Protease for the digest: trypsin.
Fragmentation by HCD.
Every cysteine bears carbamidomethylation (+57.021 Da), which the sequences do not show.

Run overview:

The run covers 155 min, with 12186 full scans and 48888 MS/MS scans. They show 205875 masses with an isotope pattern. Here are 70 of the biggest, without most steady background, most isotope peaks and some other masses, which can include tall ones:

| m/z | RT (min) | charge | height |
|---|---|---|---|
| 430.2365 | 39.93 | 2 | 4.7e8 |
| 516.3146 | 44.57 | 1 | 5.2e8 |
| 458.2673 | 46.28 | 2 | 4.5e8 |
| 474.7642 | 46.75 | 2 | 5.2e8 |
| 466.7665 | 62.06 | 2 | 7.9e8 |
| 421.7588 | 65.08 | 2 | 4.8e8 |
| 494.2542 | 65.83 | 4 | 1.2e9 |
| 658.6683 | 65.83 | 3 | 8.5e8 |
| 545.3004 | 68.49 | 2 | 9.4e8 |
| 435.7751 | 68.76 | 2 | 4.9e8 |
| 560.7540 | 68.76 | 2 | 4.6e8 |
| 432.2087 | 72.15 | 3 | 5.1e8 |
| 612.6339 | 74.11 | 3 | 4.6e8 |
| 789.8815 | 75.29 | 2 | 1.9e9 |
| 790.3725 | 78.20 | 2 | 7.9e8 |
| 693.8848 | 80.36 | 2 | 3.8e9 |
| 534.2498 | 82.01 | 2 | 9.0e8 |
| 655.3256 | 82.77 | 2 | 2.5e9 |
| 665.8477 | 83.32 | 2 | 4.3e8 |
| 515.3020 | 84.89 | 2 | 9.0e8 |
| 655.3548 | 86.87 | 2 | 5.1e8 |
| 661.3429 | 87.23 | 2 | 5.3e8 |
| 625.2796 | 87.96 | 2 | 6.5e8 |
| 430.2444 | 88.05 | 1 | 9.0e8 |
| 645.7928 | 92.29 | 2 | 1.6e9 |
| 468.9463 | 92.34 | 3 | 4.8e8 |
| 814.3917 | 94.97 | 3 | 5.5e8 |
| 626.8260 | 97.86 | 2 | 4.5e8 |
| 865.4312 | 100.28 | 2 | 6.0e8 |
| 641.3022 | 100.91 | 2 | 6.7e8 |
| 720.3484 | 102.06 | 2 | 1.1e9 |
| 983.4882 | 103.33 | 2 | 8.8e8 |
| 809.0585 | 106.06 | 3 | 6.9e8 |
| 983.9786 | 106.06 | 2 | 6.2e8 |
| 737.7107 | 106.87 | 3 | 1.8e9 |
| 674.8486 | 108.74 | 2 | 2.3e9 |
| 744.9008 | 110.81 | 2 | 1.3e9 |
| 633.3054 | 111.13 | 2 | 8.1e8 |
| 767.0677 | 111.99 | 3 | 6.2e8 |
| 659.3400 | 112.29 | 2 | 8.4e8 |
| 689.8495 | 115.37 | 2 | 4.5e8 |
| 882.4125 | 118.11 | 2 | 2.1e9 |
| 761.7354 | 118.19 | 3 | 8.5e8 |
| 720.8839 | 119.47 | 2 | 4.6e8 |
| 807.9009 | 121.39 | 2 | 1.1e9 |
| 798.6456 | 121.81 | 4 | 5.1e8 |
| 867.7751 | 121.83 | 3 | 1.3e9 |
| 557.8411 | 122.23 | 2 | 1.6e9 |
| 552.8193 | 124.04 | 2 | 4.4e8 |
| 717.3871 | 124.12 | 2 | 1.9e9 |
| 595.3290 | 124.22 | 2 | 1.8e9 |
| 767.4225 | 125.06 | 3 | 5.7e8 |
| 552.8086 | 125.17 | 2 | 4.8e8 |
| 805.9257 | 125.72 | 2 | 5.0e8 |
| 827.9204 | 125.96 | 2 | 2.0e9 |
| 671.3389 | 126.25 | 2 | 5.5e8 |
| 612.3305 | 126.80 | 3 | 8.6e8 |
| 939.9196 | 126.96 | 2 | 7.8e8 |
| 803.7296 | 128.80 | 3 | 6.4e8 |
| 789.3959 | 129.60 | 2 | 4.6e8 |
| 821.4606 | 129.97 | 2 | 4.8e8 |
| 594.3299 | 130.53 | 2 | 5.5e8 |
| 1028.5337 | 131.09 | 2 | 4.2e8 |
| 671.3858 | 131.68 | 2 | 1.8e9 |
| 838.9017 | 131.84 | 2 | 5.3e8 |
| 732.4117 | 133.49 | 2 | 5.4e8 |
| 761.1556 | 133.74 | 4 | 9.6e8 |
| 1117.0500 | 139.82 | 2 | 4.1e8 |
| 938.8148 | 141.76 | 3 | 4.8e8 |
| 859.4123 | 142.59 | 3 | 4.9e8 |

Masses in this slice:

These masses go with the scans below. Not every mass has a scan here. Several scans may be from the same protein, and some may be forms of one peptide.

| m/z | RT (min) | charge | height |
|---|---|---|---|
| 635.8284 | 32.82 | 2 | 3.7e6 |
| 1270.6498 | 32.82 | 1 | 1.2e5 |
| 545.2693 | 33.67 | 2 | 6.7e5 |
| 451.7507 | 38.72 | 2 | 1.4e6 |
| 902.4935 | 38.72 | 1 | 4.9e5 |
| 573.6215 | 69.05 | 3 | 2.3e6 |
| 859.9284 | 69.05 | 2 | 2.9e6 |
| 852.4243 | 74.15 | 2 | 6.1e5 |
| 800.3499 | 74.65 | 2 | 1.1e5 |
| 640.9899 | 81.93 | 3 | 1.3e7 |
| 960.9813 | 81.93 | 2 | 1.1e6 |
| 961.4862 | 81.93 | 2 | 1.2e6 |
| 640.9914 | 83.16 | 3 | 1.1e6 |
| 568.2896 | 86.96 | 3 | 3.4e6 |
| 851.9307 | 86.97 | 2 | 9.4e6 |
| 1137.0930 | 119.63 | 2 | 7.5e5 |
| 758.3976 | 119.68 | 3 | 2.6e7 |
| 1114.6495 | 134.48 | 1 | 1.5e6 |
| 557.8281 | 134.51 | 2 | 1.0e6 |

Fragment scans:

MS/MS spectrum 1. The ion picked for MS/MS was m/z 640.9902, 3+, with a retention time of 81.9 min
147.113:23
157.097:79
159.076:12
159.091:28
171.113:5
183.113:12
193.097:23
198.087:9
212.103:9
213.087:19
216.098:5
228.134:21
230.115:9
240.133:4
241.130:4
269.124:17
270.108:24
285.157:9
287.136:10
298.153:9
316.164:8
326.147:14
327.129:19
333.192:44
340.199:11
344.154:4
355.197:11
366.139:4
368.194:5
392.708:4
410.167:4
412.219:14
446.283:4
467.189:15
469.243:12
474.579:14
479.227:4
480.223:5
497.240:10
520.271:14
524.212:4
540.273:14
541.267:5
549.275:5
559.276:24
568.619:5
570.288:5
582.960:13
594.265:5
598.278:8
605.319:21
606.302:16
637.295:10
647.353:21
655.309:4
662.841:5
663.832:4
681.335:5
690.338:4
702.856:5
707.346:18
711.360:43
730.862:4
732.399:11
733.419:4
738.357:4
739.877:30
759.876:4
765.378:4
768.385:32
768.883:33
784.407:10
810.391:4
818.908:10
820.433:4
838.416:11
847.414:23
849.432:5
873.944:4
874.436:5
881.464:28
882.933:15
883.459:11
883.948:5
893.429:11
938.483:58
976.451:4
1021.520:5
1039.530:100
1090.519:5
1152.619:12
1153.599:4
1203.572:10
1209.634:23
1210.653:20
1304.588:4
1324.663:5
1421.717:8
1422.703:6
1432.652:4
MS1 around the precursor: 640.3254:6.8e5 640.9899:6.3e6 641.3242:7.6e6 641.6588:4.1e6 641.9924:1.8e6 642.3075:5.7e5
Interpretation: GVAGTGGPDGITGPHSNIWK (99%)
Ions assigned:
147.113	y1
333.192	y2
446.283	y3
647.353	y5
784.407	y6
392.708	y6(2+)
881.464	y7
938.483	y8
1039.530	y9
520.271	y9(2+)
1152.619	y10
1209.634	y11
605.319	y11(2+)
1324.663	y12
662.841	y12(2+)
1421.717	y13
711.360	y13(2+)
739.877	y14(2+)
768.385	y15(2+)
818.908	y16(2+)
847.414	y17(2+)
882.933	y18(2+)
157.097	b2
228.134	b3
285.157	b4
681.335	b16(2+)
738.357	b17(2+)
316.164	y2-NH3
1021.520	y9-H2O
702.856	y13-NH3(2+)
730.862	y14-H2O(2+)
759.876	y15-NH3(2+)
810.391	y16-NH3(2+)
838.416	y17-H2O(2+)
873.944	y18-H2O(2+)
874.436	y18-NH3(2+)
368.194	b5-H2O
159.076	int. GT
171.113	int. VA
198.087	int. GTG-H2O
212.103	int. GGP
213.087	int. PD
216.098	int. GTG
230.115	int. AGT
270.108	int. GPD
287.136	int. AGTG
327.129	int. GGPD
549.275	int. PHSNI
159.091	immonium W
768.883	y15(2+)+i

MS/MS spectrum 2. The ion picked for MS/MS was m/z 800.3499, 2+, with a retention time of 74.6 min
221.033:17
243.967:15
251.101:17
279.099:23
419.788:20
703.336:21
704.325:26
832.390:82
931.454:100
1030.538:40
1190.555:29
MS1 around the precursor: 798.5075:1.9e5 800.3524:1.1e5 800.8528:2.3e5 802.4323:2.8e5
Interpretation: YDMCVVQTQNEGR (99%)
Ions assigned:
704.325	y6
832.390	y7
931.454	y8
1030.538	y9
1190.555	y10
279.099	b2
251.101	a2

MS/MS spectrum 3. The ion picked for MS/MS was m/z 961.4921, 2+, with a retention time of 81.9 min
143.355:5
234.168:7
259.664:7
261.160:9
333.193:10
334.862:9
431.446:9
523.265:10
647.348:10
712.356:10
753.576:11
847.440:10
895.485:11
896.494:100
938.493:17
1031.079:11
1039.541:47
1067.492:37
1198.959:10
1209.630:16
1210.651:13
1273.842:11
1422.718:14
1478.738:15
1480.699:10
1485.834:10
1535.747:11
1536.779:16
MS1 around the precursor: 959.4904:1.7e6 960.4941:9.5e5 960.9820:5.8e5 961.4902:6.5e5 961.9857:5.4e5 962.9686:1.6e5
Interpretation: GVAGTGGPDGITGPHSNIWK as its M+1 isotope (90%)
Ions assigned:
333.193	y2
647.348	y5
938.493	y8
1039.541	y9
1209.630	y11
1478.738	y14
1535.747	y15

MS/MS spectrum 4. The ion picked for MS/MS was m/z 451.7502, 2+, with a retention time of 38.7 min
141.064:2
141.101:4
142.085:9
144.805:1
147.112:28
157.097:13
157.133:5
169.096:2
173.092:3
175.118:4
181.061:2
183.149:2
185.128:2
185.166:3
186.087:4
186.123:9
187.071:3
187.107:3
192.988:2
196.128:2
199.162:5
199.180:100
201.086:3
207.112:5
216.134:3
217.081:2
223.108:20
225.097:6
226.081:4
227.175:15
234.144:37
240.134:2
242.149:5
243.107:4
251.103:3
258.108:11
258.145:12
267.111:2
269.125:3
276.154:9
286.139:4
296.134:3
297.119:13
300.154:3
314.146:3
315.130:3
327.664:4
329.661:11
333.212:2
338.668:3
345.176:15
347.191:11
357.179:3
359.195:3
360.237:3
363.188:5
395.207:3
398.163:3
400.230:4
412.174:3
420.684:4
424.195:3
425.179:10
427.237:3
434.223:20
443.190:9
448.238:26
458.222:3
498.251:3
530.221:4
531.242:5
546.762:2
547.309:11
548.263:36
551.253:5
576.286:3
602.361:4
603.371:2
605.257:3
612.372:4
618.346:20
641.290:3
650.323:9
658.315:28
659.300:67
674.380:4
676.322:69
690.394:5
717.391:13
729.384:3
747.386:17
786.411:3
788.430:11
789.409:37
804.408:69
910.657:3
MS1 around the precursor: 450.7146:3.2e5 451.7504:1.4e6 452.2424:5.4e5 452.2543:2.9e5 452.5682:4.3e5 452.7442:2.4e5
Interpretation: LLQNAESK (99%)
Ions assigned:
147.112	y1
234.144	y2
363.188	y3
434.223	y4
548.263	y5
676.322	y6
338.668	y6(2+)
789.409	y7
395.207	y7(2+)
227.175	b2
216.134	y2-H2O
345.176	y3-H2O
531.242	y5-NH3
658.315	y6-H2O
659.300	y6-NH3
329.661	y6-H2O(2+)
199.180	a2
173.092	int. AE-CO
186.087	int. NA
201.086	int. AE
217.081	int. ES
242.149	int. LQ
243.107	int. QN
297.119	int. NAE-H2O
314.146	int. QNA
315.130	int. NAE
443.190	int. QNAE

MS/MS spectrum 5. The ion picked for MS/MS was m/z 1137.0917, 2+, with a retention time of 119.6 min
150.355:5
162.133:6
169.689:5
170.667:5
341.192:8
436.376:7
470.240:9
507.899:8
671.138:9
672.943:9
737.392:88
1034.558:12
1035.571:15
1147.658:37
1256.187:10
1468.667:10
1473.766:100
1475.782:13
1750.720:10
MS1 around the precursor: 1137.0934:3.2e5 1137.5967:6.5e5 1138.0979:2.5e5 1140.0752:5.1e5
Interpretation: LNTSGVDLPGGDLPSLPGIEHGK (90%)
Ions assigned:
341.192	y3
470.240	y4
737.392	y7
1034.558	y10
1473.766	y15

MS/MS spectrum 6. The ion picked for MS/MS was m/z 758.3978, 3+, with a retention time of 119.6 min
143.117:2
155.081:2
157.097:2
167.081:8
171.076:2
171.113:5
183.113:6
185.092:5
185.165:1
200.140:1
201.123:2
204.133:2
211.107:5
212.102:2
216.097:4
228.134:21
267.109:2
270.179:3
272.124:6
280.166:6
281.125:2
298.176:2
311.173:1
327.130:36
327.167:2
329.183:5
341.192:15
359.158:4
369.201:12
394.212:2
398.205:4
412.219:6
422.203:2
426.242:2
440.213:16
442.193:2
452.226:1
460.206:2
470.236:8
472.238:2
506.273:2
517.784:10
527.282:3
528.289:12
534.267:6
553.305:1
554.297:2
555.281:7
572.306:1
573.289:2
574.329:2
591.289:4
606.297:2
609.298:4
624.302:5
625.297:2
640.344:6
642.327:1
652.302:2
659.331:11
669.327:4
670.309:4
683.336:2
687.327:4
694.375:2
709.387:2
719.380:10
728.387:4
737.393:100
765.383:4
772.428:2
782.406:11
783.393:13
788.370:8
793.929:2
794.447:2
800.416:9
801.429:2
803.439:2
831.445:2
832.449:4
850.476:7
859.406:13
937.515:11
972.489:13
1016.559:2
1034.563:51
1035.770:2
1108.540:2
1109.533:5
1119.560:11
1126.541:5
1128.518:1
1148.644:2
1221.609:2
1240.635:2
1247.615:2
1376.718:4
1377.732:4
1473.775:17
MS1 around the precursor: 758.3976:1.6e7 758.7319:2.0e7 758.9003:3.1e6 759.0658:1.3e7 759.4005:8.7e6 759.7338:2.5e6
The same neutral mass as scan 5, in a different charge state and at about the same time. Shared peaks include that scan's y3, y4, y7, y10 and y15.
Interpretation: LNTSGVDLPGGDLPSLPGIEHGK (99%)
Ions assigned:
204.133	y2
341.192	y3
470.236	y4
640.344	y6
737.393	y7
369.201	y7(2+)
850.476	y8
937.515	y9
1034.563	y10
517.784	y10(2+)
574.329	y11(2+)
1376.718	y14
1473.775	y15
793.929	y16(2+)
228.134	b2
329.183	b3
572.306	b6
687.327	b7
800.416	b8
1126.541	b12
452.226	y4-H2O
719.380	y7-H2O
1016.559	y10-H2O
728.387	y15-H2O(2+)
211.107	b2-NH3
311.173	b3-H2O
398.205	b4-H2O
554.297	b6-H2O
555.281	b6-NH3
669.327	b7-H2O
670.309	b7-NH3
782.406	b8-H2O
783.393	b8-NH3
1108.540	b12-H2O
1221.609	b13-H2O
200.140	a2
143.117	int. GI-CO
155.081	int. PG
157.097	int. GV
167.081	int. PS-H2O
171.113	int. GI
183.113	int. SL-H2O
185.092	int. PS
201.123	int. SL
212.102	int. PGG
216.097	int. NT
267.109	int. EH
272.124	int. GVD
280.166	int. LPS-H2O
298.176	int. LPS
327.130	int. PGGD
359.158	int. SGVD
440.213	int. PGGDL
534.267	int. PGIEH
591.289	int. PGIEHG
1377.732	y14+i

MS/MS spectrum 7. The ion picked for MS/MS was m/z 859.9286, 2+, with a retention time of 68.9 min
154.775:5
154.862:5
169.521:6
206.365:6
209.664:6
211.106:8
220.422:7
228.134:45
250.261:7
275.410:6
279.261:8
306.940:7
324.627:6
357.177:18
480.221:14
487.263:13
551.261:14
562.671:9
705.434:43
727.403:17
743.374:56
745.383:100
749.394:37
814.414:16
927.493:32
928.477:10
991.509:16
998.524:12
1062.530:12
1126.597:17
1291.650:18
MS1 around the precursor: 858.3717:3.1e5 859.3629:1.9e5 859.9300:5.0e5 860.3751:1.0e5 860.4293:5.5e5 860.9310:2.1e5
Interpretation: VQEATQAINNVAGTM[Oxidation]R (90%)
Ions assigned:
480.221	y4
551.261	y5
991.509	y9
1062.530	y10
1291.650	y12
228.134	b2
357.177	b3
487.263	y5-CH4SO
814.414	y8-CH4SO
1126.597	y11-CH4SO
211.106	b2-NH3

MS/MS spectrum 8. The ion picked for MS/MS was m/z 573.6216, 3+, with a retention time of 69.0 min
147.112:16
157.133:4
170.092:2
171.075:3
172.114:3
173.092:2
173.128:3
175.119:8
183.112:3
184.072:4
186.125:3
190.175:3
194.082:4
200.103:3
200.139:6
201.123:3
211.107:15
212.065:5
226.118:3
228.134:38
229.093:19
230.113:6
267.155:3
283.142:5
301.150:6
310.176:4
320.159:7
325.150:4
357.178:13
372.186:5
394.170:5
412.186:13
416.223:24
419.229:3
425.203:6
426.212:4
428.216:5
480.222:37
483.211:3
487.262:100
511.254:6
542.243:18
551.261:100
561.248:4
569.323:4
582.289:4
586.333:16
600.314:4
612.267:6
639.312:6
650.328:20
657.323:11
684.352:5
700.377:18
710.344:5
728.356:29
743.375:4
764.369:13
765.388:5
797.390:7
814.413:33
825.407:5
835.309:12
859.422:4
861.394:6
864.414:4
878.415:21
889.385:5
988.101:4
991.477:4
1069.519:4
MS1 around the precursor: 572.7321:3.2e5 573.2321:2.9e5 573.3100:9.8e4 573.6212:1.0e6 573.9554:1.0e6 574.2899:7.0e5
Same neutral mass as scan 7, in a different charge state and at about the same time. Shared peaks include scan 7's b2, b3, y4 and y5.
Interpretation: VQEATQAINNVAGTM[Oxidation]R (99%)
Ions assigned:
175.119	y1
480.222	y4
551.261	y5
650.328	y6
764.369	y7
878.415	y8
228.134	b2
357.178	b3
428.216	b4
657.323	b6
728.356	b7
1069.519	b10
416.223	y4-CH4SO
487.262	y5-CH4SO
586.333	y6-CH4SO
700.377	y7-CH4SO
814.413	y8-CH4SO
861.394	y8-NH3
211.107	b2-NH3
511.254	b5-H2O
639.312	b6-H2O
710.344	b7-H2O
200.139	a2
173.092	int. AT
200.103	int. QA
229.093	int. NN
230.113	int. TQ
283.142	int. ATQ-H2O
301.150	int. ATQ
372.186	int. ATQA

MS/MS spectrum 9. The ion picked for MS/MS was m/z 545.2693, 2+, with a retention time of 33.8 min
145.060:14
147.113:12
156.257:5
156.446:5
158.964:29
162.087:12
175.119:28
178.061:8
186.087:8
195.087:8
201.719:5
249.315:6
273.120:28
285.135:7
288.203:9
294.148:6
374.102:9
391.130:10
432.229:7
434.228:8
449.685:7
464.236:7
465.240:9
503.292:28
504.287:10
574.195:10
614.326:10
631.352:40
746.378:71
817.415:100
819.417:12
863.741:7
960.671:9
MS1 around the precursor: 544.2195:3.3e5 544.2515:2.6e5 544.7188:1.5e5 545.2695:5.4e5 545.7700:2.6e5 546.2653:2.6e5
Interpretation: SGQADQSQIR (99%)
Ions assigned:
175.119	y1
288.203	y2
503.292	y4
631.352	y5
746.378	y6
817.415	y7
145.060	b2
273.120	b3
614.326	y5-NH3
464.236	y8-H2O(2+)
186.087	int. GQ

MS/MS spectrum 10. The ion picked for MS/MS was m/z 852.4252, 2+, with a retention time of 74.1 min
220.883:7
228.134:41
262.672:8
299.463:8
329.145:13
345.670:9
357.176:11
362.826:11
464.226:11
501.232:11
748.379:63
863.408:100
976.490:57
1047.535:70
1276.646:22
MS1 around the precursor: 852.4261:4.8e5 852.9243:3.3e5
Compared with scan 7, this peptide measures about 15.01 Da lighter. Shared peaks include scan 7's b2 and b3. Shifted by that mass: scan 7's y9 to 976.490, y10 to 1047.535, y12 to 1276.646.
Interpretation: VQEATQAIN[Deamidated]NVAGTMR (95%)
Ions assigned:
464.226	y4
748.379	y7
863.408	y8
976.490	y9
1047.535	y10
1276.646	y12
228.134	b2
357.176	b3
329.145	int. QEA

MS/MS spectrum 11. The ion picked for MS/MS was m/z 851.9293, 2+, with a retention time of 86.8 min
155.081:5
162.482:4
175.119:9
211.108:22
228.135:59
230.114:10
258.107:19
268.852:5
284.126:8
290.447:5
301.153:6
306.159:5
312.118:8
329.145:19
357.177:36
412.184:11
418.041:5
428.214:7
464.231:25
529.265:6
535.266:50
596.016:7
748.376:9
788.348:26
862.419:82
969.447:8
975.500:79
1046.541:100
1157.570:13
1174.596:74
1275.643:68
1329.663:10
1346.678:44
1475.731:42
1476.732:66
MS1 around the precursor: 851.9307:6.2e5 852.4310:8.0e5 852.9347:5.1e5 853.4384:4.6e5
Compared with scan 10, the neutral mass is about 0.99 Da lighter. Recurring here: that scan's b2, b3, y4 and y7. Moved by the same mass: that scan's y8 to 862.419, y9 to 975.500, y10 to 1046.541, y12 to 1275.643.
Interpretation: VQEATQAINNVAGTMR (99%)
Ions assigned:
175.119	y1
306.159	y2
464.231	y4
535.266	y5
748.376	y7
862.419	y8
975.500	y9
1046.541	y10
1174.596	y11
1275.643	y12
1346.678	y13
1475.731	y14
228.135	b2
357.177	b3
428.214	b4
529.265	b5
1157.570	y11-NH3
1329.663	y13-NH3
211.108	b2-NH3
230.114	int. TQ
258.107	int. QE
301.153	int. ATQ
329.145	int. QEA
1476.732	y14+i

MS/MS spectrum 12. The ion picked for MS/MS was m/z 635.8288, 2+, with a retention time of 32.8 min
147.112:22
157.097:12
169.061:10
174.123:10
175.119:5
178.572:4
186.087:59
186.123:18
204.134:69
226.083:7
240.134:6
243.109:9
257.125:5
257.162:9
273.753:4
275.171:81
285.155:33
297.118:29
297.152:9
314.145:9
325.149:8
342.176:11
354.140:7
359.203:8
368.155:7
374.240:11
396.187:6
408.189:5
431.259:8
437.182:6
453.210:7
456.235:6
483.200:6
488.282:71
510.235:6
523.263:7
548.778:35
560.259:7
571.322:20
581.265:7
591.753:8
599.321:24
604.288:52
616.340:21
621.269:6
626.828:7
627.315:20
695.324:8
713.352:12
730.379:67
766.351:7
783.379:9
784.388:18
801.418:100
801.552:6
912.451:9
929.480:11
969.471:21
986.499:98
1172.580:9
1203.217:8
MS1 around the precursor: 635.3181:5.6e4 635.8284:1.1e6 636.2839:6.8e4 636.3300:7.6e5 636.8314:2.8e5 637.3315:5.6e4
Interpretation: VGQGQANQGGVAGK (99%)
Ions assigned:
147.112	y1
204.134	y2
275.171	y3
374.240	y4
431.259	y5
488.282	y6
616.340	y7
730.379	y8
801.418	y9
929.480	y10
986.499	y11
157.097	b2
285.155	b3
342.176	b4
783.379	b8
186.123	y2-H2O
713.352	y8-NH3
784.388	y9-NH3
912.451	y10-NH3
969.471	y11-NH3
325.149	b4-NH3
453.210	b5-NH3
523.263	b6-H2O
766.351	b8-NH3
257.162	a3
626.828	prec-H2O(2+)
627.315	prec-NH3(2+)
186.087	int. GQ
243.109	int. NQ
257.125	int. GQA
314.145	int. QGQ

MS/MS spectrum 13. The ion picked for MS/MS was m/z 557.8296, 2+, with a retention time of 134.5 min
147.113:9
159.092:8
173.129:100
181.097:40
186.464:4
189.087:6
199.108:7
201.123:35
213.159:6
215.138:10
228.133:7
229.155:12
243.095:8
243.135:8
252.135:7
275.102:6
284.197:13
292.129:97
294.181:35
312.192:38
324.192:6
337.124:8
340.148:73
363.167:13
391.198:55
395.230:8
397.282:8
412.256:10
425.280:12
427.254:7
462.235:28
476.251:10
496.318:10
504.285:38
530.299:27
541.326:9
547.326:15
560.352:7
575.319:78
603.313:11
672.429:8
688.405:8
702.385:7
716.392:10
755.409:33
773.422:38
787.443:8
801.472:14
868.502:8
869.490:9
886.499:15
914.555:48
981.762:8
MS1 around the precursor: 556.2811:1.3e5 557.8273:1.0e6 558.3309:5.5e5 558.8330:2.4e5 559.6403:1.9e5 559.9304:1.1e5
Interpretation: YQVLAPTLIP (99%)
Ions assigned:
229.155	y2
292.129	b2
391.198	b3
504.285	b4
575.319	b5
773.422	b7
886.499	b8
425.280	y4-H2O
275.102	b2-NH3
755.409	b7-H2O
868.502	b8-H2O
547.326	a5
284.197	int. VLA
294.181	int. PTL-H2O
312.192	int. PTL
412.256	int. QVLA

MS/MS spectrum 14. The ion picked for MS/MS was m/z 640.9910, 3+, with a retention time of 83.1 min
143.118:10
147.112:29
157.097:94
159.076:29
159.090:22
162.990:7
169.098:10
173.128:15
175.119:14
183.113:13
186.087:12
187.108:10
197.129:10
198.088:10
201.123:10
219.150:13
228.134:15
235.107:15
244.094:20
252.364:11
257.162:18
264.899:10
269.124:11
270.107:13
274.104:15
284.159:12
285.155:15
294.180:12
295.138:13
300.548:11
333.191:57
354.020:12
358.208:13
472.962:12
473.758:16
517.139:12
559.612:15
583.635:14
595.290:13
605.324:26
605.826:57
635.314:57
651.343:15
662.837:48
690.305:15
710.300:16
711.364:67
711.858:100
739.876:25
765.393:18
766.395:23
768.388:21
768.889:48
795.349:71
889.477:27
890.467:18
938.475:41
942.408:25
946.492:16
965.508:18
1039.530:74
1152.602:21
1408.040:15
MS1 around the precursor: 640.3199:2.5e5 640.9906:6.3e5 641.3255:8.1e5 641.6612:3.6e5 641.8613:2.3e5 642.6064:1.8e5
The same precursor as scan 1. Shared peaks include that scan's y8, y9, y10, y11(2+), y12(2+), y13(2+), y14(2+) and y15(2+).
Interpretation: GVAGTGGPDGITGPHSNIWK (99%)
Ions assigned:
147.112	y1
333.191	y2
938.475	y8
1039.530	y9
1152.602	y10
605.324	y11(2+)
662.837	y12(2+)
711.364	y13(2+)
739.876	y14(2+)
768.388	y15(2+)
157.097	b2
228.134	b3
285.155	b4
766.395	y6-H2O
257.162	a4
635.314	prec-NH3(3+)
159.076	int. GT
270.107	int. GPD
159.090	immonium W

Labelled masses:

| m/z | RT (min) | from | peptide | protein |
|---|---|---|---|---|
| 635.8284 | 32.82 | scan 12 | VGQGQANQGGVAGK | Uncharacterized protein (Q6MQE7) |
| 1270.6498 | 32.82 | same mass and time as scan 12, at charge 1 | VGQGQANQGGVAGK | Uncharacterized protein (Q6MQE7) |
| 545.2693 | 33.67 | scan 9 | SGQADQSQIR | Uncharacterized protein (Q6MQE7) |
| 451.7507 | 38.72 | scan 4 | LLQNAESK | Uncharacterized protein (Q6MQE7) |
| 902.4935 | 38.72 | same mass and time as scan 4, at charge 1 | LLQNAESK | Uncharacterized protein (Q6MQE7) |
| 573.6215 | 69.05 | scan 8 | VQEATQAINNVAGTM[Oxidation]R | Uncharacterized protein (Q6MQE7) |
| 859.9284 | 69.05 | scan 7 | VQEATQAINNVAGTM[Oxidation]R | Uncharacterized protein (Q6MQE7) |
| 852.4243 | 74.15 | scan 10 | VQEATQAIN[Deamidated]NVAGTMR | Uncharacterized protein (Q6MQE7) |
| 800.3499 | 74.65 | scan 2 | YDMCVVQTQNEGR | Uncharacterized protein (Q6MQE7) |
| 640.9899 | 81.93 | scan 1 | GVAGTGGPDGITGPHSNIWK | Uncharacterized protein (Q6MQE7) |
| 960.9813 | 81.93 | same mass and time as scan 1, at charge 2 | GVAGTGGPDGITGPHSNIWK | Uncharacterized protein (Q6MQE7) |
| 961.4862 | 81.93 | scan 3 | GVAGTGGPDGITGPHSNIWK as its M+1 isotope | Uncharacterized protein (Q6MQE7) |
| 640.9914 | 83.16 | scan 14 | GVAGTGGPDGITGPHSNIWK | Uncharacterized protein (Q6MQE7) |
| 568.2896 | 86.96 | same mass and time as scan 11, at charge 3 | VQEATQAINNVAGTMR | Uncharacterized protein (Q6MQE7) |
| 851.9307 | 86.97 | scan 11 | VQEATQAINNVAGTMR | Uncharacterized protein (Q6MQE7) |
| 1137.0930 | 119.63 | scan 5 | LNTSGVDLPGGDLPSLPGIEHGK | Uncharacterized protein (Q6MQE7) |
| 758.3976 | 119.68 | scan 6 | LNTSGVDLPGGDLPSLPGIEHGK | Uncharacterized protein (Q6MQE7) |
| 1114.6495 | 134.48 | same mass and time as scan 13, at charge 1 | YQVLAPTLIP | Uncharacterized protein (Q6MQE7) |
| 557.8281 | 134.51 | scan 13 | YQVLAPTLIP | Uncharacterized protein (Q6MQE7) |

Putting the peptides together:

- Scans 1, 2, 3, 4, 5, 6, 7, 8, 9, 10, 11, 12, 13 and 14: 8 peptides of Uncharacterized protein (Bd0523, Q6MQE7). These scans cover residues 42-51, 53-65, 254-261, 272-287, 367-389, 461-474, 495-514 and 520-529 of its 529 residues.